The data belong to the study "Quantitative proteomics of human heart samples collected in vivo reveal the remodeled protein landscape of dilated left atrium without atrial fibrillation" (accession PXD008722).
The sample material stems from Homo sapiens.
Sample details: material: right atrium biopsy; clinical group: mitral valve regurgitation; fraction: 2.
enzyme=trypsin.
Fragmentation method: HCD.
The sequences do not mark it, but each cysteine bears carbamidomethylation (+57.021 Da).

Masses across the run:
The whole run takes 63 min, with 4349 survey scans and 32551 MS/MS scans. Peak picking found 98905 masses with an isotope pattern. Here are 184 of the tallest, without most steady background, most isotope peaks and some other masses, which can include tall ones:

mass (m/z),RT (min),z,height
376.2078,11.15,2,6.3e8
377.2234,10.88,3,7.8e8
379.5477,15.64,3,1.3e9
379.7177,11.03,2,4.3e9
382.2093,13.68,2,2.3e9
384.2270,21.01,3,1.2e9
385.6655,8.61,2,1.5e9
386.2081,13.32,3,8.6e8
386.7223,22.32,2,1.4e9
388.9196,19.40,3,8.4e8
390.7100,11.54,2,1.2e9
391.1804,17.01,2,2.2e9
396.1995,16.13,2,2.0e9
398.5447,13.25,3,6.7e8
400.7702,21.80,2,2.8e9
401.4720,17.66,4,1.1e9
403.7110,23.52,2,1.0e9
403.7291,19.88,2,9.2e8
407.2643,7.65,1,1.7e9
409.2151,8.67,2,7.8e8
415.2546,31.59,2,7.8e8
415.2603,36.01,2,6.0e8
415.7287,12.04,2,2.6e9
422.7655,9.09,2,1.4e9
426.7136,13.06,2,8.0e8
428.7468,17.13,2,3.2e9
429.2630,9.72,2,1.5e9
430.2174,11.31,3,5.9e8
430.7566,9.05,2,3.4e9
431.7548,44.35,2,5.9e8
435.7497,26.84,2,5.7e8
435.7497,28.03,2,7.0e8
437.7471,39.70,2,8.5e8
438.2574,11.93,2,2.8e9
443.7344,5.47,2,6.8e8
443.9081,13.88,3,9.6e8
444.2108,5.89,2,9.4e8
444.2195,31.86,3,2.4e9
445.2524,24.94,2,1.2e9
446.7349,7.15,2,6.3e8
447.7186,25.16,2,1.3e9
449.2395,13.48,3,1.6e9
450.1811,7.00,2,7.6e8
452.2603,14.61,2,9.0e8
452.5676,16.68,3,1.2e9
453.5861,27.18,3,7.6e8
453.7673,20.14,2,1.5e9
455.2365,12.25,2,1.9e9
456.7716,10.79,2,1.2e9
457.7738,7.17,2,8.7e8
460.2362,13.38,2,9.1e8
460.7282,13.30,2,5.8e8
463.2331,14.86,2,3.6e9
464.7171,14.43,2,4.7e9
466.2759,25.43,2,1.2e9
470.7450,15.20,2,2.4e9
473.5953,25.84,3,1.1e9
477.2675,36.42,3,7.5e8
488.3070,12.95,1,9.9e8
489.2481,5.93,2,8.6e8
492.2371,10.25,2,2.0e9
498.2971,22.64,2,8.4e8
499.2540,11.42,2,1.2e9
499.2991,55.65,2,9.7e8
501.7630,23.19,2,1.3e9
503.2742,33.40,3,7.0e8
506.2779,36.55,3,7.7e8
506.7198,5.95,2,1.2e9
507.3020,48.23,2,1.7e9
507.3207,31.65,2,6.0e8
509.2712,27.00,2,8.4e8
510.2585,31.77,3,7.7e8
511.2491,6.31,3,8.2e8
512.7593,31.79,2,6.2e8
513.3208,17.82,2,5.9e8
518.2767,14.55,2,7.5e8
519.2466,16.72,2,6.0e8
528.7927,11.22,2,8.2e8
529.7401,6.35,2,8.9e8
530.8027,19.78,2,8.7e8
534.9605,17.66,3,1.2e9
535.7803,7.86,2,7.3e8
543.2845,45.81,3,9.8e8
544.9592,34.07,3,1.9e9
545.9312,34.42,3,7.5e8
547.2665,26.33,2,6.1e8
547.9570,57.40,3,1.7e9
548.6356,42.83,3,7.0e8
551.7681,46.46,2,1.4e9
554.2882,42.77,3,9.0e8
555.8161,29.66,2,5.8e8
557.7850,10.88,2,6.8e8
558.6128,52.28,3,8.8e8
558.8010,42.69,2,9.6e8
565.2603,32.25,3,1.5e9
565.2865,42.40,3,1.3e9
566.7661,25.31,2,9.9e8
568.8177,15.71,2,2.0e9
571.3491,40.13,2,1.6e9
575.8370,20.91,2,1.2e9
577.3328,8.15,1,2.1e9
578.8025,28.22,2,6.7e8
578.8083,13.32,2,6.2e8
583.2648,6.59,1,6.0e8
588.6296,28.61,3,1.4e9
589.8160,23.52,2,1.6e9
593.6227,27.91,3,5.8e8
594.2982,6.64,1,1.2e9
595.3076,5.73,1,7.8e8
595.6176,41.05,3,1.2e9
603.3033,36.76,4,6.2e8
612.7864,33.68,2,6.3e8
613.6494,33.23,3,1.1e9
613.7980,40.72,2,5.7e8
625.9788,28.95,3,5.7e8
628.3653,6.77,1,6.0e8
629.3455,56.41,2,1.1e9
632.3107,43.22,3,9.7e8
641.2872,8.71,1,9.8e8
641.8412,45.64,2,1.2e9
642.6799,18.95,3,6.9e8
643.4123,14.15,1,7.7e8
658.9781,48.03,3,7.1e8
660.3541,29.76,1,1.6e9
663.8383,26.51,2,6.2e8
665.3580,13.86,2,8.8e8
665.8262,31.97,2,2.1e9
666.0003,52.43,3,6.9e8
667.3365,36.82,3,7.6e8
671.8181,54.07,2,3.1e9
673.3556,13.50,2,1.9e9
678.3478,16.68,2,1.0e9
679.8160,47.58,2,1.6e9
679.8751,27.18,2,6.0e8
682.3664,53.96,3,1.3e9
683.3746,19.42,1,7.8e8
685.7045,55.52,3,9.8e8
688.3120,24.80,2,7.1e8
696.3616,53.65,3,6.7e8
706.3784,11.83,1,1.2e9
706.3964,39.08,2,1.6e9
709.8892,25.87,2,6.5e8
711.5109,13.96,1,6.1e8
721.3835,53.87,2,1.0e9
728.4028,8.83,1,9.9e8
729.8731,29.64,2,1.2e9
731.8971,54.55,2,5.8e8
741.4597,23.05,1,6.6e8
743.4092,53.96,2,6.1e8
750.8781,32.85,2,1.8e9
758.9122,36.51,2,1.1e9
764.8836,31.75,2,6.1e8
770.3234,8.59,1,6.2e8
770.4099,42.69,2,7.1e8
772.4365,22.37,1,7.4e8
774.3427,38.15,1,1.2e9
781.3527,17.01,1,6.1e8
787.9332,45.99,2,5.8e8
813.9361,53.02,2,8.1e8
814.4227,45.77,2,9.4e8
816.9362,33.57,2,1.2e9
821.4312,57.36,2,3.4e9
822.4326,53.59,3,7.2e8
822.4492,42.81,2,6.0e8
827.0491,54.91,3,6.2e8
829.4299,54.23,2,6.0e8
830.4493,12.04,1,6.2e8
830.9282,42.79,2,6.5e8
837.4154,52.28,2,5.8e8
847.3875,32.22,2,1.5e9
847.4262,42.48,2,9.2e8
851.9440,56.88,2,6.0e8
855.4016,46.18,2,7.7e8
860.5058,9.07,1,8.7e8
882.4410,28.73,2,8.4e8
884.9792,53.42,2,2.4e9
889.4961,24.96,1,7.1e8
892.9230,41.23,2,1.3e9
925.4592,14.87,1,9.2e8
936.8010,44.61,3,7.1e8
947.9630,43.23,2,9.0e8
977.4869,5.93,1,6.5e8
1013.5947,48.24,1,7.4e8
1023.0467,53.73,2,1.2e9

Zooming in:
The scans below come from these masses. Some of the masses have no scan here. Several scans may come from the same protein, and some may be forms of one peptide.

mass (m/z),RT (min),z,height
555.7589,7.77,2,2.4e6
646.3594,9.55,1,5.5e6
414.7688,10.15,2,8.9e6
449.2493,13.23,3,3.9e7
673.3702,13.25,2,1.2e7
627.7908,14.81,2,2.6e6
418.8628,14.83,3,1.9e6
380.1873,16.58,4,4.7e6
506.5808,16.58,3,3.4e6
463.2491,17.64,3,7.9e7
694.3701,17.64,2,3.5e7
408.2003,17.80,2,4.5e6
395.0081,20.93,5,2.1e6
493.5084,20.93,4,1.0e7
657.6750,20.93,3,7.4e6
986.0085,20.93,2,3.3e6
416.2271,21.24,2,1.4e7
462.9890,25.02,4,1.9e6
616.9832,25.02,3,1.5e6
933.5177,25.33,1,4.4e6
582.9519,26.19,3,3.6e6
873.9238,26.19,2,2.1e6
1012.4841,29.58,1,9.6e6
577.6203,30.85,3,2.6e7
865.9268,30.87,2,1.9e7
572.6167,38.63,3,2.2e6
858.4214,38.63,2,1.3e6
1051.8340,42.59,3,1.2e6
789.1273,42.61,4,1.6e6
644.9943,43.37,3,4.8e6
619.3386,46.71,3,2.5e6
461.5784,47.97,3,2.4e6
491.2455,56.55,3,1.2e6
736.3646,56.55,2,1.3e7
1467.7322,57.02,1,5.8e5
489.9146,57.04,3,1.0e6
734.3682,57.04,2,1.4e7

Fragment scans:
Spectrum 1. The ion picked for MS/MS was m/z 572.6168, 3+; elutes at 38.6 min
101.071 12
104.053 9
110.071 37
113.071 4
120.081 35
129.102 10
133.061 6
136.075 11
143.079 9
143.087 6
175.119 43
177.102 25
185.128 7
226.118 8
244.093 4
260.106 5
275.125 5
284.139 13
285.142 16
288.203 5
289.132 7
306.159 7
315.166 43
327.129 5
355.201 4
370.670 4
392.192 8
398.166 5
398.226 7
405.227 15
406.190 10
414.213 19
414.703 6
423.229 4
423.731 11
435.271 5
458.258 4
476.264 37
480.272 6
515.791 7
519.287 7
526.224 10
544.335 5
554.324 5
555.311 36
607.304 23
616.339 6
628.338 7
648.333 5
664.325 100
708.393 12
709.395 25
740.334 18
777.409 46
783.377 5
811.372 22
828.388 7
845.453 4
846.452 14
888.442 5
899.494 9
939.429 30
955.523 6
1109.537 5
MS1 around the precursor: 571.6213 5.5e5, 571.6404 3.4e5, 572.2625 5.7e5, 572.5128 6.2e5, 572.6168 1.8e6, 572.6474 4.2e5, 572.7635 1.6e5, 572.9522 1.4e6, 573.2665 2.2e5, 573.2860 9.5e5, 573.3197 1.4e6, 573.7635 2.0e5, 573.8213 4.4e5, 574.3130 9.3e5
Match: LYHPNN[+0.9840]AQLGMAVMR
Confidence: low
Not ruled out: LYHPN[+0.9840]NAQLGMAVMR (low)
The peaks do not settle the modification site.
Matched peaks (first sequence): 101.071 -> imm. Q; 104.053 -> imm. M; 110.071 -> imm. H; 136.075 -> imm. Y; 175.119 -> y1; 260.106 -> internal GMA; 289.132 -> y2-NH3; 306.159 -> y2; 327.129 -> internal PNN[+0.9840]; 370.670 -> b6^2; 398.166 -> internal PNN[+0.9840]A; 405.227 -> y3; 406.190 -> b7^2; 414.213 -> b3; 476.264 -> y4; 526.224 -> internal PNN[+0.9840]AQ; 607.304 -> y5; 664.325 -> y6; 740.334 -> b6; 777.409 -> y7; 783.377 -> a7; 811.372 -> b7; 888.442 -> y8-NH3; 939.429 -> b8; 1109.537 -> b10

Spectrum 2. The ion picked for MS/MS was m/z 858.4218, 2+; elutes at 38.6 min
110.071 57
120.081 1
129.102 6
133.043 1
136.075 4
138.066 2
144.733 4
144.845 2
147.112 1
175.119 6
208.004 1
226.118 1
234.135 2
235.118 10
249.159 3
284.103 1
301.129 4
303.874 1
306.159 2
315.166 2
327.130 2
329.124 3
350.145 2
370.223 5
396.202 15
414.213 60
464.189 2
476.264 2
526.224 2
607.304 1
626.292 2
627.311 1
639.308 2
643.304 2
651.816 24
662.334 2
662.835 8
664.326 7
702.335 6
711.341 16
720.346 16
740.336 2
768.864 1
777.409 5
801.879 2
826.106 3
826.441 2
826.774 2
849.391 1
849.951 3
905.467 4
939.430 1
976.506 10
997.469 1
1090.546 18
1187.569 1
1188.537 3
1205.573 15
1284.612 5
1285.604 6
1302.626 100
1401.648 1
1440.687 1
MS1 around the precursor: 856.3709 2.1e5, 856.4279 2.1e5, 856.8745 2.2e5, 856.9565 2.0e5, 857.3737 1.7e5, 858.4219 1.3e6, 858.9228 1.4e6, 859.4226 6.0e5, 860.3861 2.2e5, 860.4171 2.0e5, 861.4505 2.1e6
Match: LYHPN[+0.9840]NAQLGMAVMR
Confidence: very high
Matched peaks: 110.071 -> imm. H; 136.075 -> imm. Y; 175.119 -> y1; 235.118 -> internal HP; 249.159 -> a2; 301.129 -> internal YH; 306.159 -> y2; 327.130 -> internal PN[+0.9840]N; 350.145 -> internal HPN[+0.9840]; 396.202 -> b3-H2O; 414.213 -> b3; 464.189 -> internal HPN[+0.9840]N; 476.264 -> y4; 526.224 -> internal PN[+0.9840]NAQ; 607.304 -> y5; 626.292 -> b5; 639.308 -> internal PN[+0.9840]NAQL; 643.304 -> y12-NH3^2; 651.816 -> y12^2; 664.326 -> y6; 720.346 -> y13^2; 740.336 -> b6; 777.409 -> y7; 801.879 -> y14^2; 905.467 -> y8; 939.430 -> b8; 976.506 -> y9; 1090.546 -> y10; 1188.537 -> y11-NH3; 1205.573 -> y11; 1285.604 -> y12-NH3; 1302.626 -> y12

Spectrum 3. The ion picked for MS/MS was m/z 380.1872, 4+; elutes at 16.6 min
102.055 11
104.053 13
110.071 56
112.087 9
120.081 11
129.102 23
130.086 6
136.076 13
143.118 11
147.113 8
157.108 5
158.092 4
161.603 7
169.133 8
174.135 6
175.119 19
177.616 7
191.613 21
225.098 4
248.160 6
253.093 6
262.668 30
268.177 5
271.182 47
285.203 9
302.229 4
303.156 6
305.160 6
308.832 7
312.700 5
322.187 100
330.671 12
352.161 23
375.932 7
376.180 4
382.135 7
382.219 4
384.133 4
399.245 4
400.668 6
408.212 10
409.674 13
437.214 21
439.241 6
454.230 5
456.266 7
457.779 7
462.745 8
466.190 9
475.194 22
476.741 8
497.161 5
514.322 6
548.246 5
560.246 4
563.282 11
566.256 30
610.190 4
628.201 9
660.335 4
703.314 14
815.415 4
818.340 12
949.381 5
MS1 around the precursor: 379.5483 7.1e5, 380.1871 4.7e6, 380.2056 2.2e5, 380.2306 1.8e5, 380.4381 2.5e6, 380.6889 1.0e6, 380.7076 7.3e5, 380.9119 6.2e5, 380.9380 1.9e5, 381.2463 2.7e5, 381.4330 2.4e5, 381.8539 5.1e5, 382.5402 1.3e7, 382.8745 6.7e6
Match: RKNGLMDHEDFR
Confidence: very high
Matched peaks: 102.055 -> imm. E; 104.053 -> imm. M; 110.071 -> imm. H; 112.087 -> imm. R-NH3; 120.081 -> imm. F; 157.108 -> y1-H2O; 158.092 -> y1-NH3; 175.119 -> y1; 191.613 -> b3-NH3^2; 225.098 -> internal DH-CO; 253.093 -> internal DH; 268.177 -> b2-NH3; 285.203 -> b2; 305.160 -> y2-NH3; 322.187 -> y2; 352.161 -> y5^2; 375.932 -> precursor-NH3^4; 376.180 -> precursor-NH3^4 13C; 382.135 -> internal DHE; 382.219 -> b3-NH3; 384.133 -> internal MDH; 399.245 -> b3; 400.668 -> y6-H2O^2; 408.212 -> b7^2; 409.674 -> y6^2; 437.214 -> y3; 439.241 -> b4-NH3; 456.266 -> b4; 466.190 -> y7-H2O^2; 475.194 -> y7^2; 476.741 -> b8^2; 497.161 -> internal DHED; 548.246 -> y4-H2O; 560.246 -> y9^2; 566.256 -> y4; 703.314 -> y5; 815.415 -> b7; 818.340 -> y6; 949.381 -> y7

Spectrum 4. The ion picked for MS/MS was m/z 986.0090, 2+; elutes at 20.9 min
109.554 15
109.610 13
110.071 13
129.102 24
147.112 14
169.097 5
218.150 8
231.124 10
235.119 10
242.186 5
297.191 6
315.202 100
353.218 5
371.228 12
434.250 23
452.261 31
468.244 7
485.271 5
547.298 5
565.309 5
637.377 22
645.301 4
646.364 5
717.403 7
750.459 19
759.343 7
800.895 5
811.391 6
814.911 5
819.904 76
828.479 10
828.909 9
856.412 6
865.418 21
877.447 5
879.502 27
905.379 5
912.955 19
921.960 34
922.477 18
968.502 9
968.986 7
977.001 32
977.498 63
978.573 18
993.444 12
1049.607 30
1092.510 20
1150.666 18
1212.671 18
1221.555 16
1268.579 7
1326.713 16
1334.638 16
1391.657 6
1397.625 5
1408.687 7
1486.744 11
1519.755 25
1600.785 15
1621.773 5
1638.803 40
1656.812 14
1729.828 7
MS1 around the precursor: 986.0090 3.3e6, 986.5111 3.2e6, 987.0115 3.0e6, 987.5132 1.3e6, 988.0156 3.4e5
Match: KLENCNYAVELGKHPAK
Confidence: very high
Matched peaks: 110.071 -> imm. H; 129.102 -> y1-H2O; 147.112 -> y1; 169.097 -> internal PA; 218.150 -> y2; 235.119 -> internal HP; 242.186 -> b2; 297.191 -> y3-H2O; 315.202 -> y3; 353.218 -> b3-H2O; 371.228 -> b3; 434.250 -> y4-H2O; 452.261 -> y4; 468.244 -> b4-NH3; 485.271 -> b4; 637.377 -> y6; 645.301 -> b5; 750.459 -> y7; 759.343 -> b6; 800.895 -> y14^2; 819.904 -> b14-H2O^2; 828.909 -> b14^2; 856.412 -> y15-H2O^2; 865.418 -> y15^2; 879.502 -> y8; 905.379 -> b7-NH3; 912.955 -> b16^2; 921.960 -> y16^2; 977.001 -> precursor-H2O^2; 977.498 -> precursor-NH3^2; 978.573 -> y9; 993.444 -> b8; 1049.607 -> y10; 1092.510 -> b9; 1212.671 -> y11; 1221.555 -> b10; 1326.713 -> y12; 1334.638 -> b11; 1391.657 -> b12; 1486.744 -> y13; 1519.755 -> b13; 1600.785 -> y14; 1638.803 -> b14-H2O; 1656.812 -> b14; 1729.828 -> y15

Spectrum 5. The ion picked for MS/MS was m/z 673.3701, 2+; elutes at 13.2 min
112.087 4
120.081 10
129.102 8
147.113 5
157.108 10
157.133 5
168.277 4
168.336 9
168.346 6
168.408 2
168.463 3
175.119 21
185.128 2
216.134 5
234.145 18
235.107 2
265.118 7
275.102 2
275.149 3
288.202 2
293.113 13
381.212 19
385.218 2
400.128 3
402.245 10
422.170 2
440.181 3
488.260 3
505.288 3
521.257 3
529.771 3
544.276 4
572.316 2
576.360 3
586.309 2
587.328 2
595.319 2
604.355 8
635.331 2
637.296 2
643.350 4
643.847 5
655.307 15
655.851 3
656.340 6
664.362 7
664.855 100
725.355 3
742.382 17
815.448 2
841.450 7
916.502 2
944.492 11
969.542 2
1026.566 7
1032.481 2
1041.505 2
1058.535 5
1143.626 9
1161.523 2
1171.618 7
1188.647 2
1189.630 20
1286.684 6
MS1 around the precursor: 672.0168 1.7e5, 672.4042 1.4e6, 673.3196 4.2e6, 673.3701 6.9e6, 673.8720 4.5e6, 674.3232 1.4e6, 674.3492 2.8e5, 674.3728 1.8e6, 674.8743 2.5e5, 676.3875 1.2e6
Match: RYGKVPNENIR
Confidence: very high
Matched peaks: 112.087 -> imm. R-NH3; 157.108 -> y1-H2O; 175.119 -> y1; 288.202 -> y2; 385.218 -> y3-NH3; 402.245 -> y3; 488.260 -> b4-NH3; 505.288 -> b4; 521.257 -> b9-NH3^2; 529.771 -> b9^2; 576.360 -> a5; 586.309 -> b10^2; 587.328 -> b5-NH3; 595.319 -> y10^2; 604.355 -> b5; 664.362 -> precursor-H2O^2; 664.855 -> precursor-NH3^2; 725.355 -> y6-NH3; 742.382 -> y6; 815.448 -> b7; 841.450 -> y7; 916.502 -> a8; 944.492 -> b8; 969.542 -> y8; 1026.566 -> y9; 1041.505 -> b9-NH3; 1058.535 -> b9; 1143.626 -> a10; 1171.618 -> b10; 1189.630 -> y10

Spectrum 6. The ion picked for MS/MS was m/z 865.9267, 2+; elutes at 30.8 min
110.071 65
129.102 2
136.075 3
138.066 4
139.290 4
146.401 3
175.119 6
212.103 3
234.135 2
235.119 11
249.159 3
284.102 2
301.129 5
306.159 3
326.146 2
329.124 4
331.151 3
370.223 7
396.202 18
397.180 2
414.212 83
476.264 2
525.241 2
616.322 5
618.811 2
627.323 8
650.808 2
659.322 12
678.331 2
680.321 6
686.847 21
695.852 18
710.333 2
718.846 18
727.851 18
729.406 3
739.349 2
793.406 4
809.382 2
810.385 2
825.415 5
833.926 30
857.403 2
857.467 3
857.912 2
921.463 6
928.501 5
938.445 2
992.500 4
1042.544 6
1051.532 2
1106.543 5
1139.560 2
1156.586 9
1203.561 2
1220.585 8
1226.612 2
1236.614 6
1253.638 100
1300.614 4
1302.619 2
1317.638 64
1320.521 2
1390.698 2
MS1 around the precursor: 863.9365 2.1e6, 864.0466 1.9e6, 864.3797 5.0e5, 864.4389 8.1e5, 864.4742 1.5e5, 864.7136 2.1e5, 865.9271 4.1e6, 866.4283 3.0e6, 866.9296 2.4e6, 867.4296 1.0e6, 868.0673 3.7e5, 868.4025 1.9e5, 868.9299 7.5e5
Relative to scan 2, this peptide measures about 15.01 Da heavier. Shared peaks include that scan's b3, y1, y2 and y4. Shifted by that mass, divided by the ion's charge: scan 2's y11 to 1220.585, y12 to 1317.638, y12^2 to 659.322, y13^2 to 727.851, y14^2 to 809.382.
Match: LYHPNNAQLGM[+15.9949]AVMR
Confidence: very high
Matched peaks: 110.071 -> imm. H; 136.075 -> imm. Y; 175.119 -> y1; 212.103 -> internal PN; 235.119 -> internal HP; 249.159 -> a2; 301.129 -> internal YH; 306.159 -> y2; 326.146 -> internal PNN; 396.202 -> b3-H2O; 397.180 -> b7-NH3^2; 414.212 -> b3; 476.264 -> y4; 525.241 -> internal PNNAQ; 616.322 -> y6-CH4SO; 627.323 -> y12-CH4SO^2; 650.808 -> y12-NH3^2; 659.322 -> y12^2; 680.321 -> y6; 695.852 -> y13-CH4SO^2; 727.851 -> y13^2; 729.406 -> y7-CH4SO; 739.349 -> b6; 793.406 -> y7; 809.382 -> y14^2; 810.385 -> b7; 833.926 -> precursor-CH4SO^2; 857.467 -> y8-CH4SO; 921.463 -> y8; 928.501 -> y9-CH4SO; 938.445 -> b8; 992.500 -> y9; 1042.544 -> y10-CH4SO; 1051.532 -> b9; 1106.543 -> y10; 1156.586 -> y11-CH4SO; 1203.561 -> y11-NH3; 1220.585 -> y11; 1253.638 -> y12-CH4SO; 1300.614 -> y12-NH3; 1317.638 -> y12; 1390.698 -> y13-CH4SO

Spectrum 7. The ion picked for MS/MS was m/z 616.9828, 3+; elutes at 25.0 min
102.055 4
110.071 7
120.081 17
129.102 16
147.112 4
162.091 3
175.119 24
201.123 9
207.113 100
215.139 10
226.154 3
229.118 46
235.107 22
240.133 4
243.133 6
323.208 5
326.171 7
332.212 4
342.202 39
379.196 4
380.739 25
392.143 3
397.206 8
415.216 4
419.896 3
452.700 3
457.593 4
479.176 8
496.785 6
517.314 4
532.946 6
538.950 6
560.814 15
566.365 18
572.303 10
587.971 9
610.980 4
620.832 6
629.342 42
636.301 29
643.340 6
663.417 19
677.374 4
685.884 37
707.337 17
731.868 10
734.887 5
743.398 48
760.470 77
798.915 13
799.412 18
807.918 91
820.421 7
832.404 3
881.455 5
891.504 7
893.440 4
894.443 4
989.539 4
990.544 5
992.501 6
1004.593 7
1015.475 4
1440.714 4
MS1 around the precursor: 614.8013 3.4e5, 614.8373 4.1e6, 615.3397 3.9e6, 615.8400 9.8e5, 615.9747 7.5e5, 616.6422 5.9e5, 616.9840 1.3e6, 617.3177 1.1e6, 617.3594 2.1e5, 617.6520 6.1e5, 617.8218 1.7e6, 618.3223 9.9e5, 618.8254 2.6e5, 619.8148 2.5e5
Match: SFEDIHQYREQIKR
Confidence: very high
Matched peaks: 102.055 -> imm. E; 110.071 -> imm. H; 120.081 -> imm. F; 175.119 -> y1; 207.113 -> a2; 235.107 -> b2; 392.143 -> internal FED; 479.176 -> b4; 496.785 -> y7^2; 538.950 -> y12^3; 560.814 -> y8^2; 587.971 -> y13^3; 610.980 -> precursor-H2O^3; 620.832 -> y9-NH3^2; 629.342 -> y9^2; 677.374 -> y10-NH3^2; 685.884 -> y10^2; 734.887 -> y11-NH3^2; 743.398 -> y11^2; 798.915 -> y12-H2O^2; 799.412 -> y12-NH3^2; 807.918 -> y12^2; 881.455 -> y13^2
Probable second peptide in the scan: VEIMPPPPKPK [z=2] - 147.112 -> y1; 229.118 -> b2; 342.202 -> b3; 566.365 -> y5; 663.417 -> y6; 760.470 -> y7; 891.504 -> y8; 1004.593 -> y9

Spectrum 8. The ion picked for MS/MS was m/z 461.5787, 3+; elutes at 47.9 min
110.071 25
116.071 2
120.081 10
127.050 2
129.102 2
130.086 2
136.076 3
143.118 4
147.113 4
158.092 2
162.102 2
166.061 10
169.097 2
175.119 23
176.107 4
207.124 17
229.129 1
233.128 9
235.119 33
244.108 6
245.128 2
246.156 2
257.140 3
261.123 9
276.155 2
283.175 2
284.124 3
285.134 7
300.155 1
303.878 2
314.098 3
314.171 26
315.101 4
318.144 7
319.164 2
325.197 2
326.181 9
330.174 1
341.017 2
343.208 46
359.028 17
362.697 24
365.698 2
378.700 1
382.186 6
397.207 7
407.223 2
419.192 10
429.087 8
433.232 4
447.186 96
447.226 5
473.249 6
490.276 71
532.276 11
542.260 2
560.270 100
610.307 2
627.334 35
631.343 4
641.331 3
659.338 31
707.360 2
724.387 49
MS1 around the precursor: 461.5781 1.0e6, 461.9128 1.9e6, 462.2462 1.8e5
Match: R[+0.9840]FKGHEHEITK
Confidence: moderate
Matched peaks: 110.071 -> imm. H; 116.071 -> y2-NH3^2; 120.081 -> imm. F; 129.102 -> y1-H2O; 130.086 -> y1-NH3; 147.113 -> y1; 314.171 -> b5^2; 447.226 -> b7^2; 473.249 -> b4-NH3; 490.276 -> b4; 610.307 -> b5-NH3; 627.334 -> b5

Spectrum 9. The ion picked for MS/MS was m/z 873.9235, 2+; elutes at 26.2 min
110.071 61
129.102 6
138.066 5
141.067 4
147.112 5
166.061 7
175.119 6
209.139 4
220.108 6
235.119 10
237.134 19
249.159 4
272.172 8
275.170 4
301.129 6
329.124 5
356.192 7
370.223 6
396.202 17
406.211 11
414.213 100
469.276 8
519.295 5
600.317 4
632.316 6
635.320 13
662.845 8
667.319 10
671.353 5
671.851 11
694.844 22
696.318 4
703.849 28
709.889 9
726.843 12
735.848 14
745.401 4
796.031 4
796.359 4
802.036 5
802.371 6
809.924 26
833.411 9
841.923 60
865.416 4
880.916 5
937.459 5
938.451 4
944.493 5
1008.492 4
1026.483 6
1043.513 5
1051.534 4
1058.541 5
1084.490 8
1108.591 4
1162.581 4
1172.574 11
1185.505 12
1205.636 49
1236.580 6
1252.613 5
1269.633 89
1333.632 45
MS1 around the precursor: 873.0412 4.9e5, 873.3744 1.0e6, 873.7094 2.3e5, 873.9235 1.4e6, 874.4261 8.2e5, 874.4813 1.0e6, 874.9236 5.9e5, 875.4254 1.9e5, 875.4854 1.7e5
Relative to scan 6, the neutral mass is about 15.99 Da heavier. Shared peaks include that scan's b3, b8, b9 and y1. Shifted by that mass: that scan's y6 to 696.318, y8 to 937.459, y9 to 1008.492, y11 to 1236.580, y12 to 1333.632.
Match: LYHPNNAQLGM[+15.9949]AVM[+15.9949]R
Confidence: very high
Matched peaks: 110.071 -> imm. H; 175.119 -> y1; 249.159 -> a2; 396.202 -> b3-H2O; 414.213 -> b3; 632.316 -> y6-CH4SO; 635.320 -> y12-CH4SO^2; 667.319 -> y12^2; 696.318 -> y6; 703.849 -> y13-CH4SO^2; 735.848 -> y13^2; 745.401 -> y7-CH4SO; 841.923 -> precursor-CH4SO^2; 865.416 -> precursor-NH3^2; 937.459 -> y8; 938.451 -> b8; 944.493 -> y9-CH4SO; 1008.492 -> y9; 1051.534 -> b9; 1058.541 -> y10-CH4SO; 1172.574 -> y11-CH4SO; 1236.580 -> y11; 1269.633 -> y12-CH4SO; 1333.632 -> y12

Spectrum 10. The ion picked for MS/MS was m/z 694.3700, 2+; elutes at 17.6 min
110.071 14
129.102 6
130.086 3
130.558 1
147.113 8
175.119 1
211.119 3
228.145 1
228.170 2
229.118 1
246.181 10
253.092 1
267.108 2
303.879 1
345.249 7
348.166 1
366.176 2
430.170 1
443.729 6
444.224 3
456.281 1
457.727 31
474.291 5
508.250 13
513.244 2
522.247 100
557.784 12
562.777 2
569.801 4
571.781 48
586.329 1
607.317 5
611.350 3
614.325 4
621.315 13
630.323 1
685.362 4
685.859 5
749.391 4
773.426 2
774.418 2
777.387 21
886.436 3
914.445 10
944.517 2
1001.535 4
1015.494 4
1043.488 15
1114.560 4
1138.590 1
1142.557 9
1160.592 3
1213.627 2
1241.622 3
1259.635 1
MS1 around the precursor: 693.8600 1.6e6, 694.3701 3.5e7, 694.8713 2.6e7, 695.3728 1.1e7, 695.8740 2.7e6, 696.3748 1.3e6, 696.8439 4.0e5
Match: ARSEGLYHEVVK
Confidence: very high
Matched peaks: 110.071 -> imm. H; 129.102 -> y1-H2O; 130.086 -> y1-NH3; 147.113 -> y1; 211.119 -> b2-NH3; 228.145 -> b2; 228.170 -> y2-H2O; 229.118 -> internal EV; 246.181 -> y2; 267.108 -> internal HE; 345.249 -> y3; 348.166 -> internal HEV-H2O; 366.176 -> internal HEV; 430.170 -> internal YHE; 444.224 -> b4; 456.281 -> y4-H2O; 457.727 -> b8^2; 474.291 -> y4; 513.244 -> b9-H2O^2; 522.247 -> b9^2; 562.777 -> b10-H2O^2; 571.781 -> b10^2; 586.329 -> a6; 611.350 -> y5; 614.325 -> b6; 621.315 -> b11^2; 685.362 -> precursor-H2O^2; 685.859 -> precursor-NH3^2; 749.391 -> a7; 774.418 -> y6; 777.387 -> b7; 914.445 -> b8; 944.517 -> y8; 1015.494 -> a9; 1043.488 -> b9; 1114.560 -> a10; 1142.557 -> b10; 1160.592 -> y10; 1213.627 -> a11; 1241.622 -> b11

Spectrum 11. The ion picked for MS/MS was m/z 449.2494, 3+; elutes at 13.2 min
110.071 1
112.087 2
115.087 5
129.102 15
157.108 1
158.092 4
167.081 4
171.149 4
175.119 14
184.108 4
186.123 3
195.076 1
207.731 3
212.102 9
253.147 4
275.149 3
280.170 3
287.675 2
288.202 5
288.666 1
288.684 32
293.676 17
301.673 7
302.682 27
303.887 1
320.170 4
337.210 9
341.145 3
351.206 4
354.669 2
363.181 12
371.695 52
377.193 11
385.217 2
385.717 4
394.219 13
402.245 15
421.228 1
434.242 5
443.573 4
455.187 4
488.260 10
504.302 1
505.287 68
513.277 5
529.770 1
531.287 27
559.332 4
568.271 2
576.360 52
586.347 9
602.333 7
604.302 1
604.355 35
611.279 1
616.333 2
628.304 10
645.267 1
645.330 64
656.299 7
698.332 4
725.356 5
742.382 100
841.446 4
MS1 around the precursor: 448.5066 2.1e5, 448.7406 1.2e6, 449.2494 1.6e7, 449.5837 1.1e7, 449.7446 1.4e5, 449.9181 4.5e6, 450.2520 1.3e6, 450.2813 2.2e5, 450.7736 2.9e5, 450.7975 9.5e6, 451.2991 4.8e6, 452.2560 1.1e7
Same neutral mass as scan 5, in a different charge state and at about the same time. The peaks in common include scan 5's b4, b5, b9^2, y1, y2, y3, y6 and y7.
Match: RYGKVPNENIR
Confidence: very high
Matched peaks: 112.087 -> imm. R-NH3; 157.108 -> y1-H2O; 158.092 -> y1-NH3; 175.119 -> y1; 184.108 -> internal PN-CO; 186.123 -> internal GK; 212.102 -> internal PN; 253.147 -> b4^2; 288.202 -> y2; 293.676 -> b5-H2O^2; 302.682 -> b5^2; 320.170 -> b2; 341.145 -> internal PNE; 351.206 -> b6^2; 363.181 -> y6-NH3^2; 371.695 -> y6^2; 377.193 -> b3; 385.217 -> y3-NH3; 402.245 -> y3; 421.228 -> y7^2; 443.573 -> precursor-NH3^3; 455.187 -> internal PNEN; 488.260 -> b4-NH3; 505.287 -> b4; 513.277 -> y4-H2O; 529.770 -> b9^2; 531.287 -> y4; 568.271 -> internal PNENI; 576.360 -> a5; 586.347 -> b5-H2O; 604.355 -> b5; 628.304 -> y5-NH3; 645.330 -> y5; 725.356 -> y6-NH3; 742.382 -> y6; 841.446 -> y7

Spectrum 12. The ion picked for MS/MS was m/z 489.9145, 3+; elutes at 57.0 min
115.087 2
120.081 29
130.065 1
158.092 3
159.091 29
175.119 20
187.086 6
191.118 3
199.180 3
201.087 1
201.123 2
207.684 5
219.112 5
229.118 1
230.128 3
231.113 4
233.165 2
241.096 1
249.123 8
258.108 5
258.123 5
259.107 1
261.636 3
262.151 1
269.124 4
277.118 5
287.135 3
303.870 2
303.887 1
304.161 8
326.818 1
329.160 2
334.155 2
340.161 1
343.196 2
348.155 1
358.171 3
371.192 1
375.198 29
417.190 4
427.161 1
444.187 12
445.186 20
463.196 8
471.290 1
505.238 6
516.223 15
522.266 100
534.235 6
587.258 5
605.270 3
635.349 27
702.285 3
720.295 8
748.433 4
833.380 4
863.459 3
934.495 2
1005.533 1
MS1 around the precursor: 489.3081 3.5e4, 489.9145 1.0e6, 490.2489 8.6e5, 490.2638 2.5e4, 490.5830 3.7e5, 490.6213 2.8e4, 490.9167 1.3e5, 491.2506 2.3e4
Match: EFWAADIIFAER
Confidence: very high
Matched peaks: 120.081 -> imm. F; 158.092 -> y1-NH3; 159.091 -> imm. W; 175.119 -> y1; 191.118 -> internal FA-CO; 201.087 -> internal AE; 201.123 -> internal DI-CO; 219.112 -> internal FA; 229.118 -> internal DI; 230.128 -> internal WA-CO; 249.123 -> a2; 258.108 -> internal AAD; 258.123 -> internal WA; 259.107 -> b2-H2O; 261.636 -> y4^2; 277.118 -> b2; 287.135 -> y2-NH3; 304.161 -> y2; 329.160 -> internal WAA; 334.155 -> internal FW; 348.155 -> internal FAE; 358.171 -> y3-NH3; 371.192 -> internal AADI; 375.198 -> y3; 444.187 -> internal WAAD; 445.186 -> b3-H2O; 463.196 -> b3; 505.238 -> y4-NH3; 516.223 -> b4-H2O; 522.266 -> y4; 534.235 -> b4; 587.258 -> b5-H2O; 605.270 -> b5; 635.349 -> y5; 702.285 -> b6-H2O; 720.295 -> b6; 748.433 -> y6; 833.380 -> b7; 863.459 -> y7; 934.495 -> y8; 1005.533 -> y9

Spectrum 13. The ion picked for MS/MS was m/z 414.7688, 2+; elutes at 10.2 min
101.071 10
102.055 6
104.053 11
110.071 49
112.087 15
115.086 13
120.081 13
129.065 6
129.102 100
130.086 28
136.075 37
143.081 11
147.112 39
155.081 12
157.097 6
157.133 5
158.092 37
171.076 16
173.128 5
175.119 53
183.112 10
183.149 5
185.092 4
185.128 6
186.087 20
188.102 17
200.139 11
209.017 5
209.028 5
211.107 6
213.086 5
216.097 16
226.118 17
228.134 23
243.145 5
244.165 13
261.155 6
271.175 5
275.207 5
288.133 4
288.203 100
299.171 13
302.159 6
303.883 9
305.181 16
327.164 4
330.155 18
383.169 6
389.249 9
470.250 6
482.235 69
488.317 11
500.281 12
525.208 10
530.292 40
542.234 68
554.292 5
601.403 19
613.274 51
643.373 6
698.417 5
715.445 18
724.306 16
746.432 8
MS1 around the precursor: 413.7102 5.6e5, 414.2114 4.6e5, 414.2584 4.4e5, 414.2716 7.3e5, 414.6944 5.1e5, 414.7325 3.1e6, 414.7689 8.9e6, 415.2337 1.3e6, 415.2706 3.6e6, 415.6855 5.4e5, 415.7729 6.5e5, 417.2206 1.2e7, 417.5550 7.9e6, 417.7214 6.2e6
Match: LNIVNKK
Confidence: high
Matched peaks: 129.102 -> y1-H2O; 130.086 -> y1-NH3; 147.112 -> y1; 200.139 -> a2; 211.107 -> b2-NH3; 228.134 -> b2; 275.207 -> y2; 389.249 -> y3; 488.317 -> y4; 601.403 -> y5; 698.417 -> y6-NH3; 715.445 -> y6
Probable second peptide in the scan: NAIPQTGK [z=2] - 186.087 -> b2; 299.171 -> b3; 305.181 -> y3; 530.292 -> y5; 643.373 -> y6

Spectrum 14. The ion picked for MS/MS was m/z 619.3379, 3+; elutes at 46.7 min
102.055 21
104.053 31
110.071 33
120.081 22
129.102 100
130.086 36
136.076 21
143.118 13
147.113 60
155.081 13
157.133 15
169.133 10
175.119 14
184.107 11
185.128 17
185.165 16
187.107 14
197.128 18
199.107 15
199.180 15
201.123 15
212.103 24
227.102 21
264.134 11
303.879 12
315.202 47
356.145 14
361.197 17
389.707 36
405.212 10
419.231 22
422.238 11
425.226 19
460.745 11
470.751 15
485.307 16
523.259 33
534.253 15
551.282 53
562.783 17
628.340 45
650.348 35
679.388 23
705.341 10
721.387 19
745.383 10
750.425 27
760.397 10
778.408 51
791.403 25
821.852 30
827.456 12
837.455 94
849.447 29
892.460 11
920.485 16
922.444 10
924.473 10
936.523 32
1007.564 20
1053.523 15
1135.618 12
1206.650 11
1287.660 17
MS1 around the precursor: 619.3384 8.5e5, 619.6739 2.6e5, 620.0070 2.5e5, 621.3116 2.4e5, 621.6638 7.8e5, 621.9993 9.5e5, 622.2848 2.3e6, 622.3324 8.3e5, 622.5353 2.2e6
Match: VPNENIRLAAR[+0.9840]IM[+15.9949]WR
Confidence: low
Matched peaks: 102.055 -> imm. E; 104.053 -> imm. M; 169.133 -> a2; 175.119 -> y1; 197.128 -> b2; 361.197 -> y2; 389.707 -> y5^2; 425.226 -> y6^2; 460.745 -> y7^2; 778.408 -> y5; 849.447 -> y6; 920.485 -> y7; 936.523 -> b8; 1007.564 -> b9

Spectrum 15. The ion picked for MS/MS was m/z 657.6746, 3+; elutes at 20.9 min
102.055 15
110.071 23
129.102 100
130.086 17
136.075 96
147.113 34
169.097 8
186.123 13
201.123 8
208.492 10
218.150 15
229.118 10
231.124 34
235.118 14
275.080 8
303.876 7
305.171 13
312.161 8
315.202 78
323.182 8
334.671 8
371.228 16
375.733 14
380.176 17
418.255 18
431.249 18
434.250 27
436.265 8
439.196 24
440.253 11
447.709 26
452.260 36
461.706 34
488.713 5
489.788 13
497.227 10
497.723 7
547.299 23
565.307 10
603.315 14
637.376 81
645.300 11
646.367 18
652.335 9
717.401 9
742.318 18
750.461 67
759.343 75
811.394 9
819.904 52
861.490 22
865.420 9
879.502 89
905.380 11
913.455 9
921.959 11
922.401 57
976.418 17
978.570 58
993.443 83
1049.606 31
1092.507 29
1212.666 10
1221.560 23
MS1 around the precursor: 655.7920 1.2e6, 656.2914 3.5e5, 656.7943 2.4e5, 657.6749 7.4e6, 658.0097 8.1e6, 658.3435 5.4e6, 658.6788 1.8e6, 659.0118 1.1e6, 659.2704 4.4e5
The same neutral mass as scan 4, at another charge and at about the same time. The peaks in common include scan 4's y6, y7, y8, y9, y10, y11, y15^2 and y16^2.
Match: KLENCNYAVELGKHPAK
Confidence: very high
Matched peaks: 102.055 -> imm. E; 110.071 -> imm. H; 129.102 -> y1-H2O; 130.086 -> y1-NH3; 136.075 -> imm. Y; 147.113 -> y1; 169.097 -> internal PA; 186.123 -> internal GK; 201.123 -> y2-NH3; 218.150 -> y2; 229.118 -> internal VE; 235.118 -> internal HP; 275.080 -> internal NC; 315.202 -> y3; 323.182 -> internal GKH; 371.228 -> b3; 375.733 -> y7^2; 380.176 -> b6^2; 431.249 -> y8-H2O^2; 434.250 -> y4-H2O; 436.265 -> internal LGKH; 440.253 -> y8^2; 452.260 -> y4; 461.706 -> b7^2; 488.713 -> b8-NH3^2; 489.788 -> y9^2; 497.227 -> b8^2; 637.376 -> y6; 645.300 -> b5; 742.318 -> b6-NH3; 750.461 -> y7; 759.343 -> b6; 819.904 -> b14-H2O^2; 861.490 -> y8-H2O; 865.420 -> y15^2; 879.502 -> y8; 905.380 -> b7-NH3; 921.959 -> y16^2; 922.401 -> b7; 976.418 -> b8-NH3; 978.570 -> y9; 993.443 -> b8; 1049.606 -> y10; 1092.507 -> b9; 1212.666 -> y11; 1221.560 -> b10

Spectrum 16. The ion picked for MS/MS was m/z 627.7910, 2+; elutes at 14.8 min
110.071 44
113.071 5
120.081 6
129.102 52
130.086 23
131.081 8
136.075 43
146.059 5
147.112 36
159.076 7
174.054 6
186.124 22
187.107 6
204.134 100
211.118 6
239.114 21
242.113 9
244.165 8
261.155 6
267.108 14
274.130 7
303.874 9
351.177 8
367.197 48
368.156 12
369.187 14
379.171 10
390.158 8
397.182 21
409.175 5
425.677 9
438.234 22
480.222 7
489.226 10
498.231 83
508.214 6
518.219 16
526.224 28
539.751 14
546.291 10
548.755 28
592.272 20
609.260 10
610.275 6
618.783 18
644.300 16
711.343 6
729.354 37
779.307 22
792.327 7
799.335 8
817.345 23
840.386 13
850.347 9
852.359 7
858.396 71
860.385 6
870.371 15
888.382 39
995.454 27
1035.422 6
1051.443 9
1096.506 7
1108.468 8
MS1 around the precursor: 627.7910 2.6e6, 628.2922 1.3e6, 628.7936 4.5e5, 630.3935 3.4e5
Match: ASTHETW[+3.9949]AYGK
Confidence: high
Matched peaks: 110.071 -> imm. H; 129.102 -> y1-H2O; 130.086 -> y1-NH3; 131.081 -> a2; 136.075 -> imm. Y; 147.112 -> y1; 159.076 -> b2; 186.124 -> y2-H2O; 187.107 -> y2-NH3; 204.134 -> y2; 211.118 -> internal TH-CO; 239.114 -> internal TH; 242.113 -> b3-H2O; 267.108 -> internal HE; 367.197 -> y3; 368.156 -> internal THE; 369.187 -> a4; 379.171 -> b4-H2O; 397.182 -> b4; 409.175 -> b7^2; 438.234 -> y4; 489.226 -> y8-H2O^2; 498.231 -> y8^2; 508.214 -> b5-H2O; 526.224 -> b5; 539.751 -> y9-H2O^2; 548.755 -> y9^2; 592.272 -> y10^2; 609.260 -> b6-H2O; 618.783 -> precursor-H2O^2; 711.343 -> y6-H2O; 729.354 -> y6; 799.335 -> b7-H2O; 817.345 -> b7; 840.386 -> y7-H2O; 858.396 -> y7; 860.385 -> a8; 870.371 -> b8-H2O; 888.382 -> b8; 995.454 -> y8; 1051.443 -> b9; 1096.506 -> y9; 1108.468 -> b10

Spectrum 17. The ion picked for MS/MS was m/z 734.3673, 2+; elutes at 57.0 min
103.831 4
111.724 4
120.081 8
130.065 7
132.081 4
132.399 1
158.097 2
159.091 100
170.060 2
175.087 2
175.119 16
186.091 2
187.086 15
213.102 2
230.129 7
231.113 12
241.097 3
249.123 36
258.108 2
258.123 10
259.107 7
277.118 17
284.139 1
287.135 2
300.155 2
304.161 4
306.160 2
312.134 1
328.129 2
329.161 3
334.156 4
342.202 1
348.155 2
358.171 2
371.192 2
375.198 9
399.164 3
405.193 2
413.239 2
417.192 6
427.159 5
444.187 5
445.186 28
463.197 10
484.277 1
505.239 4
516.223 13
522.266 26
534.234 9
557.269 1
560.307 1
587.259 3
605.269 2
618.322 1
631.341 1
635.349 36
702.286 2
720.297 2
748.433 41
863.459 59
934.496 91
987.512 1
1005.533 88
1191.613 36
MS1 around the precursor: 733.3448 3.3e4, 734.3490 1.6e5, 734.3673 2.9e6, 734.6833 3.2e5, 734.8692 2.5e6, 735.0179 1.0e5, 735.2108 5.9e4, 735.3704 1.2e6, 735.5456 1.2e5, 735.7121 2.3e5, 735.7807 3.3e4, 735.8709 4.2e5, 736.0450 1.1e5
The same neutral mass as scan 12, in a different charge state and at about the same time. Shared peaks include scan 12's y2, y3, y4, y5, y6, y7, y8 and y9.
Match: EFWAADIIFAER
Confidence: very high
Matched peaks: 120.081 -> imm. F; 159.091 -> imm. W; 175.119 -> y1; 230.129 -> internal WA-CO; 249.123 -> a2; 258.108 -> internal AAD; 258.123 -> internal WA; 259.107 -> b2-H2O; 277.118 -> b2; 287.135 -> y2-NH3; 300.155 -> internal ADI; 304.161 -> y2; 306.160 -> internal FW-CO; 329.161 -> internal WAA; 334.156 -> internal FW; 342.202 -> internal DII; 348.155 -> internal FAE; 358.171 -> y3-NH3; 371.192 -> internal AADI; 375.198 -> y3; 405.193 -> internal FWA; 413.239 -> internal ADII; 444.187 -> internal WAAD; 445.186 -> b3-H2O; 463.197 -> b3; 505.239 -> y4-NH3; 516.223 -> b4-H2O; 522.266 -> y4; 534.234 -> b4; 587.259 -> b5-H2O; 605.269 -> b5; 618.322 -> y5-NH3; 635.349 -> y5; 702.286 -> b6-H2O; 720.297 -> b6; 748.433 -> y6; 863.459 -> y7; 934.496 -> y8; 1005.533 -> y9; 1191.613 -> y10

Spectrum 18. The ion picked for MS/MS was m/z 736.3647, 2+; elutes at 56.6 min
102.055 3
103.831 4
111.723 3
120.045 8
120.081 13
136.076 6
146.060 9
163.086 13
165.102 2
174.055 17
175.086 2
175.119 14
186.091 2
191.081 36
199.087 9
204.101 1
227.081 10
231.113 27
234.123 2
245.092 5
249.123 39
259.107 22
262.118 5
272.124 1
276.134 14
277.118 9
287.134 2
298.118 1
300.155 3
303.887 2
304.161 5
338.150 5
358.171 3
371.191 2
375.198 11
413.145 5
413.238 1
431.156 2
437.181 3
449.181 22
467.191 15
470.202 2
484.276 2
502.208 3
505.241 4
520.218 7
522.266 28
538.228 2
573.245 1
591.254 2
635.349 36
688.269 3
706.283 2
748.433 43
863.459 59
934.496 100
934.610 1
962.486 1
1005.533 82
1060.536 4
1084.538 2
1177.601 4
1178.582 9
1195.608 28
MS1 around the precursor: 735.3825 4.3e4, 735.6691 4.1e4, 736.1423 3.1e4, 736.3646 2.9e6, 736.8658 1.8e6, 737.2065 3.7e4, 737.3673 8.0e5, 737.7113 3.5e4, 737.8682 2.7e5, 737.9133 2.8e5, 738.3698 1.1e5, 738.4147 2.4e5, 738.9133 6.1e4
Relative to scan 12, the neutral mass is about 3.99 Da heavier. Recurring here: that scan's y2, y3, y4, y5, y6, y7, y8 and y9. Shifted by that mass: scan 12's b3 to 467.191, b4 to 538.228.
Match: EFW[+3.9949]AADIIFAER
Confidence: high
Matched peaks: 102.055 -> a1; 120.081 -> imm. F; 175.119 -> y1; 234.123 -> internal W[+3.9949]A-CO; 249.123 -> a2; 259.107 -> b2-H2O; 262.118 -> internal W[+3.9949]A; 277.118 -> b2; 287.134 -> y2-NH3; 300.155 -> internal ADI; 304.161 -> y2; 338.150 -> internal FW[+3.9949]; 358.171 -> y3-NH3; 371.191 -> internal AADI; 375.198 -> y3; 413.238 -> internal ADII; 449.181 -> b3-H2O; 467.191 -> b3; 505.241 -> y4-NH3; 520.218 -> b4-H2O; 522.266 -> y4; 538.228 -> b4; 591.254 -> b5-H2O; 635.349 -> y5; 706.283 -> b6-H2O; 748.433 -> y6; 863.459 -> y7; 934.496 -> y8; 1005.533 -> y9; 1177.601 -> y10-H2O; 1178.582 -> y10-NH3; 1195.608 -> y10

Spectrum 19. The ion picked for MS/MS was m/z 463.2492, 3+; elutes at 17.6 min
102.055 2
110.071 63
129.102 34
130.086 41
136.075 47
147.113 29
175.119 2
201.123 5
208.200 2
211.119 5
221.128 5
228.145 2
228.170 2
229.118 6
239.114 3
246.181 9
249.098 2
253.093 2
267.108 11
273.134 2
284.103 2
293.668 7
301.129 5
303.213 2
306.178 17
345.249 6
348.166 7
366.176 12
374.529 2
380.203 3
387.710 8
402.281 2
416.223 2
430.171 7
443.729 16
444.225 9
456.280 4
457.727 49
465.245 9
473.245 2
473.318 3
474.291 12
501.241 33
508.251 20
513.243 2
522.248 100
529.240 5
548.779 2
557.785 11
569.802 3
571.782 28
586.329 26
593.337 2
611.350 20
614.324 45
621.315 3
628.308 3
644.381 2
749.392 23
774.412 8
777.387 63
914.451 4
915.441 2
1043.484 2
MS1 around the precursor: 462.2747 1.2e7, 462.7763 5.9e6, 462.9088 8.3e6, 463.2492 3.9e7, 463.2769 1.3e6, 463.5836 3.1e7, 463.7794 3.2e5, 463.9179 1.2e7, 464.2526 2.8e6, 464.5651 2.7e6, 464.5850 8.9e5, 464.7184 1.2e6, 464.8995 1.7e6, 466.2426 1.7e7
The same neutral mass as scan 10, in a different charge state and at about the same time. The peaks in common include that scan's b10^2, b11^2, y1, y2, y3, y4, y5 and y6.
Match: ARSEGLYHEVVK
Confidence: very high
Matched peaks: 102.055 -> imm. E; 110.071 -> imm. H; 129.102 -> y1-H2O; 130.086 -> y1-NH3; 136.075 -> imm. Y; 147.113 -> y1; 201.123 -> internal EV-CO; 211.119 -> b2-NH3; 228.145 -> b2; 228.170 -> y2-H2O; 229.118 -> internal EV; 239.114 -> internal HE-CO; 246.181 -> y2; 249.098 -> internal HE-H2O; 267.108 -> internal HE; 273.134 -> internal YH-CO; 301.129 -> internal YH; 306.178 -> y5^2; 345.249 -> y3; 348.166 -> internal HEV-H2O; 366.176 -> internal HEV; 387.710 -> y6^2; 430.171 -> internal YHE; 456.280 -> y4-H2O; 457.727 -> b8^2; 465.245 -> internal HEVV; 473.245 -> a5; 474.291 -> y4; 501.241 -> b5; 513.243 -> b9-H2O^2; 522.248 -> b9^2; 529.240 -> internal YHEV; 571.782 -> b10^2; 586.329 -> a6; 593.337 -> y5-H2O; 611.350 -> y5; 614.324 -> b6; 621.315 -> b11^2; 749.392 -> a7; 774.412 -> y6; 777.387 -> b7; 914.451 -> b8; 1043.484 -> b9

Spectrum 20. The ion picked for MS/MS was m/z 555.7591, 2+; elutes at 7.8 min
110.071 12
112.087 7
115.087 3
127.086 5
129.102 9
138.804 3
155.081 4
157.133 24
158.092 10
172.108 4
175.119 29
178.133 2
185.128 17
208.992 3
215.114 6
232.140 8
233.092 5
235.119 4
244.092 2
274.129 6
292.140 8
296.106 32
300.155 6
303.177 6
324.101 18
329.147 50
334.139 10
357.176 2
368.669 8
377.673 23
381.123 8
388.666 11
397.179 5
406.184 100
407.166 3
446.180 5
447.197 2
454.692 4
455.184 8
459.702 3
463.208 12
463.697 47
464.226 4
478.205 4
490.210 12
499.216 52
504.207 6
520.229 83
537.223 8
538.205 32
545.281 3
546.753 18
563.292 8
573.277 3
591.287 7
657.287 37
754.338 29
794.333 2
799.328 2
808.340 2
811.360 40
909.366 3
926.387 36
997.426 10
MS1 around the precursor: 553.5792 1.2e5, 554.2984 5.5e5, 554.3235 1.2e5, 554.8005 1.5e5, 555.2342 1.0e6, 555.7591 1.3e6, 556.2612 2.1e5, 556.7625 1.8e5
Match: LADGPHGCAGR
Confidence: very high
Matched peaks: 110.071 -> imm. H; 112.087 -> imm. R-NH3; 127.086 -> internal GP-CO; 155.081 -> internal GP; 157.133 -> a2; 158.092 -> y1-NH3; 175.119 -> y1; 185.128 -> b2; 215.114 -> y2-NH3; 232.140 -> y2; 235.119 -> internal PH; 244.092 -> internal ADG; 292.140 -> internal GPH; 300.155 -> b3; 303.177 -> y3; 329.147 -> y6^2; 357.176 -> b4; 377.673 -> y7^2; 406.184 -> y8^2; 407.166 -> internal DGPH; 446.180 -> y4-NH3; 454.692 -> y9-H2O^2; 455.184 -> y9-NH3^2; 459.702 -> b10-H2O^2; 463.208 -> y4; 463.697 -> y9^2; 490.210 -> y10-H2O^2; 499.216 -> y10^2; 520.229 -> y5; 546.753 -> precursor-H2O^2; 563.292 -> a6; 573.277 -> b6-H2O; 591.287 -> b6; 657.287 -> y6; 754.338 -> y7; 794.333 -> y8-NH3; 808.340 -> b8; 811.360 -> y8; 909.366 -> y9-NH3; 926.387 -> y9; 997.426 -> y10

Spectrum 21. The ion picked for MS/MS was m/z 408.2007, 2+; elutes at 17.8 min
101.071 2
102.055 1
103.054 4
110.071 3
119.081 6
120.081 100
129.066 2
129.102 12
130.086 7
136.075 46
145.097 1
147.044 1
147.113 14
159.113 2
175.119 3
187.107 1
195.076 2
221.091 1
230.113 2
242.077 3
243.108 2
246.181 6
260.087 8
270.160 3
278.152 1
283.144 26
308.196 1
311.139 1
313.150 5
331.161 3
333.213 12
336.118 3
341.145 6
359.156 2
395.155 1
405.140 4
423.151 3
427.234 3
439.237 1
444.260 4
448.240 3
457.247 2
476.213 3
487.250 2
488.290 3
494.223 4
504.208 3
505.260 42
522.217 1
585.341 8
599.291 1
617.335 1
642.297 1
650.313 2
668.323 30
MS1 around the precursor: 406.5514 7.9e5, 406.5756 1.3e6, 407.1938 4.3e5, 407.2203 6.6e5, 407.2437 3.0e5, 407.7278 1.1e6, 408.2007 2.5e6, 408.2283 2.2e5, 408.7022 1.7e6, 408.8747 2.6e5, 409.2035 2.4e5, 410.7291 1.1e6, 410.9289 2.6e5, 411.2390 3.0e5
Match: no peptide assigned

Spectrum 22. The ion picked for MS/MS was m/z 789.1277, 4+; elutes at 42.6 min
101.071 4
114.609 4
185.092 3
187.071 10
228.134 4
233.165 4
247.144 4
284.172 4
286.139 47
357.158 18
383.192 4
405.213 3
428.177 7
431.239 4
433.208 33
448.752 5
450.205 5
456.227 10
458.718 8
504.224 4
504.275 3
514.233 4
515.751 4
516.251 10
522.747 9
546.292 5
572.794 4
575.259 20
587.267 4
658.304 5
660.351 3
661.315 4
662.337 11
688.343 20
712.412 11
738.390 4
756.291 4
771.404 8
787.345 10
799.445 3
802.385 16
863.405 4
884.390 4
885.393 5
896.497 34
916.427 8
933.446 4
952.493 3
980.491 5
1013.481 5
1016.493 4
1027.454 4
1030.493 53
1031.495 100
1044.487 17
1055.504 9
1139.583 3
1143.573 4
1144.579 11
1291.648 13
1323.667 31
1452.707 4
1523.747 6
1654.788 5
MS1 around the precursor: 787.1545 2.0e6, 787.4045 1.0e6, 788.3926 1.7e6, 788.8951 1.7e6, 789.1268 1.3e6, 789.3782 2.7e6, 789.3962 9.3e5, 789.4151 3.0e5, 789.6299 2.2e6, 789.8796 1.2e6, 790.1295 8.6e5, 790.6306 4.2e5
Match: M[+15.9949]REAALNNQPMQVMAEPSNEPSPALFHK
Confidence: very high
Matched peaks: 101.071 -> imm. Q; 284.172 -> y2; 357.158 -> internal QPM; 428.177 -> internal EPSN; 431.239 -> y3; 448.752 -> y8^2; 450.205 -> b8-NH3^2; 456.227 -> internal PMQV; 458.718 -> b8^2; 504.224 -> b4; 514.233 -> b9-NH3^2; 522.747 -> b9^2; 575.259 -> b5; 587.267 -> internal PMQVM; 658.304 -> internal PMQVMA; 660.351 -> a6; 662.337 -> y12^2; 688.343 -> b6; 712.412 -> y6; 738.390 -> b7-CH4SO; 799.445 -> y7; 802.385 -> b7; 896.497 -> y8; 916.427 -> b8; 980.491 -> b9-CH4SO; 1016.493 -> a9; 1027.454 -> b9-NH3; 1044.487 -> b9; 1055.504 -> y19^2; 1139.583 -> y10; 1323.667 -> y12; 1452.707 -> y13; 1523.747 -> y14; 1654.788 -> y15
Probable second peptide in the scan: DAVFIPAGWDNDKK [z=2] - 187.071 -> b2; 286.139 -> b3; 433.208 -> b4; 504.275 -> y4; 546.292 -> b5; 771.404 -> b8; 933.446 -> y8; 1030.493 -> y9; 1143.573 -> y10

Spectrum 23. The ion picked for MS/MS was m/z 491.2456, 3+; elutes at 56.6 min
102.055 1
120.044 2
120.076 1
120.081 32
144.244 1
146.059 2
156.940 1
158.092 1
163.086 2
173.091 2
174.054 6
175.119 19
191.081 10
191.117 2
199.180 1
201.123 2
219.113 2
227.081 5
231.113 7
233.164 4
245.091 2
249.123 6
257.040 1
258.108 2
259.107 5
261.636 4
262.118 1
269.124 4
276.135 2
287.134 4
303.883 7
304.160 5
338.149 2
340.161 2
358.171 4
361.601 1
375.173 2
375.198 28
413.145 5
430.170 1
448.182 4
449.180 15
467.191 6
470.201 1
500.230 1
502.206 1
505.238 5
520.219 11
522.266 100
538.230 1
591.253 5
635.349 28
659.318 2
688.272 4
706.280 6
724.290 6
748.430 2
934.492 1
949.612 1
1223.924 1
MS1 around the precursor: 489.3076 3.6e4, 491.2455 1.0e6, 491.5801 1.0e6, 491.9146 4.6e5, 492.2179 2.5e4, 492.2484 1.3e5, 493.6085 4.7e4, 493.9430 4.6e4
Same neutral mass as scan 18, in a different charge state and at about the same time. The peaks in common include that scan's b4, y1, y2, y3, y4, y5, y6 and y8.
Match: EFW[+3.9949]AADIIFAER
Confidence: high
Matched peaks: 102.055 -> a1; 120.081 -> imm. F; 158.092 -> y1-NH3; 175.119 -> y1; 191.117 -> internal FA-CO; 219.113 -> internal FA; 249.123 -> a2; 258.108 -> internal AAD; 259.107 -> b2-H2O; 261.636 -> y4^2; 262.118 -> internal W[+3.9949]A; 287.134 -> y2-NH3; 304.160 -> y2; 338.149 -> internal FW[+3.9949]; 358.171 -> y3-NH3; 375.198 -> y3; 448.182 -> internal W[+3.9949]AAD; 449.180 -> b3-H2O; 467.191 -> b3; 505.238 -> y4-NH3; 520.219 -> b4-H2O; 522.266 -> y4; 538.230 -> b4; 591.253 -> b5-H2O; 635.349 -> y5; 706.280 -> b6-H2O; 724.290 -> b6; 748.430 -> y6; 934.492 -> y8

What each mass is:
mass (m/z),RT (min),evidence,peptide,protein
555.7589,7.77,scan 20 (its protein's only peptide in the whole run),LADGPHGCAGR,SSC5D (rests on one peptide)
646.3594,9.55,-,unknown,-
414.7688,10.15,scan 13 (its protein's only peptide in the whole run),LNIVNKK,PTPRC (rests on one peptide)
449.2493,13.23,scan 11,RYGKVPNENIR,SMYD1
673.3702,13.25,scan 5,RYGKVPNENIR,SMYD1
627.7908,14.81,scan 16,ASTHETW[+3.9949]AYGK,ACTN2
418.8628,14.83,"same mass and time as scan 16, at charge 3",ASTHETW[+3.9949]AYGK,ACTN2
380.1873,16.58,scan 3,RKNGLMDHEDFR,ACTN2
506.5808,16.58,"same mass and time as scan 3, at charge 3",RKNGLMDHEDFR,ACTN2
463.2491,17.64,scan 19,ARSEGLYHEVVK,SMYD1
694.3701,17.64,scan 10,ARSEGLYHEVVK,SMYD1
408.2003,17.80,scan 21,unknown,-
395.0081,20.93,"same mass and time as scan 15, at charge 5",KLENCNYAVELGKHPAK,PLS3
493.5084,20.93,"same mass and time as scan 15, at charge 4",KLENCNYAVELGKHPAK,PLS3
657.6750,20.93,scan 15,KLENCNYAVELGKHPAK,PLS3
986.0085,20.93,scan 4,KLENCNYAVELGKHPAK,PLS3
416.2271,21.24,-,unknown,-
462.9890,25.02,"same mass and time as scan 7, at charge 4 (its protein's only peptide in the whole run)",SFEDIHQYREQIKR,HRAS (rests on one peptide)
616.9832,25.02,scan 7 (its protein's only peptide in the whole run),SFEDIHQYREQIKR,HRAS (rests on one peptide)
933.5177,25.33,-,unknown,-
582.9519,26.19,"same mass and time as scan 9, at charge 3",LYHPNNAQLGM[+15.9949]AVM[+15.9949]R,SMYD1
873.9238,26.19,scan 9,LYHPNNAQLGM[+15.9949]AVM[+15.9949]R,SMYD1
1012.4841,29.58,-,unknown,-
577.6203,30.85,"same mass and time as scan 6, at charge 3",LYHPNNAQLGM[+15.9949]AVMR,SMYD1
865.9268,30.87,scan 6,LYHPNNAQLGM[+15.9949]AVMR,SMYD1
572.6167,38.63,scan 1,LYHPNN[+0.9840]AQLGMAVMR (site uncertain),SMYD1
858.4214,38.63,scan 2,LYHPN[+0.9840]NAQLGMAVMR,SMYD1
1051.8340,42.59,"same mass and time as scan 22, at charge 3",M[+15.9949]REAALNNQPMQVMAEPSNEPSPALFHK,SMYD1
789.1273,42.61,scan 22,M[+15.9949]REAALNNQPMQVMAEPSNEPSPALFHK,SMYD1
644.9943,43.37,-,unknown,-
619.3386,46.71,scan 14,VPNENIRLAAR[+0.9840]IM[+15.9949]WR (only a guess),"SMYD1, if the peptide is right"
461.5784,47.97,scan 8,R[+0.9840]FKGHEHEITK (uncertain),"WDR31, if the peptide is right"
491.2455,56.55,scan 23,EFW[+3.9949]AADIIFAER,SMYD1
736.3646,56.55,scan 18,EFW[+3.9949]AADIIFAER,SMYD1
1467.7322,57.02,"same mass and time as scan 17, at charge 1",EFWAADIIFAER,SMYD1
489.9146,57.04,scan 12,EFWAADIIFAER,SMYD1
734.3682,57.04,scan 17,EFWAADIIFAER,SMYD1

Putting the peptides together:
- Scans 1, 2, 5, 6, 9, 10, 11, 12, 17, 18, 19, 22 and 23: 5 peptides of Histone-lysine N-methyltransferase SMYD1 (SMYD1, Q8NB12). These scans cover residues 26-37, 95-105, 319-330, 384-398 and 461-488 of its 490 residues. Scan 14 may belong here too.
- Scans 3 and 16: 2 peptides of Alpha-actinin-2 (ACTN2, P35609). These scans cover residues 410-420 and 768-779 of its 894 residues.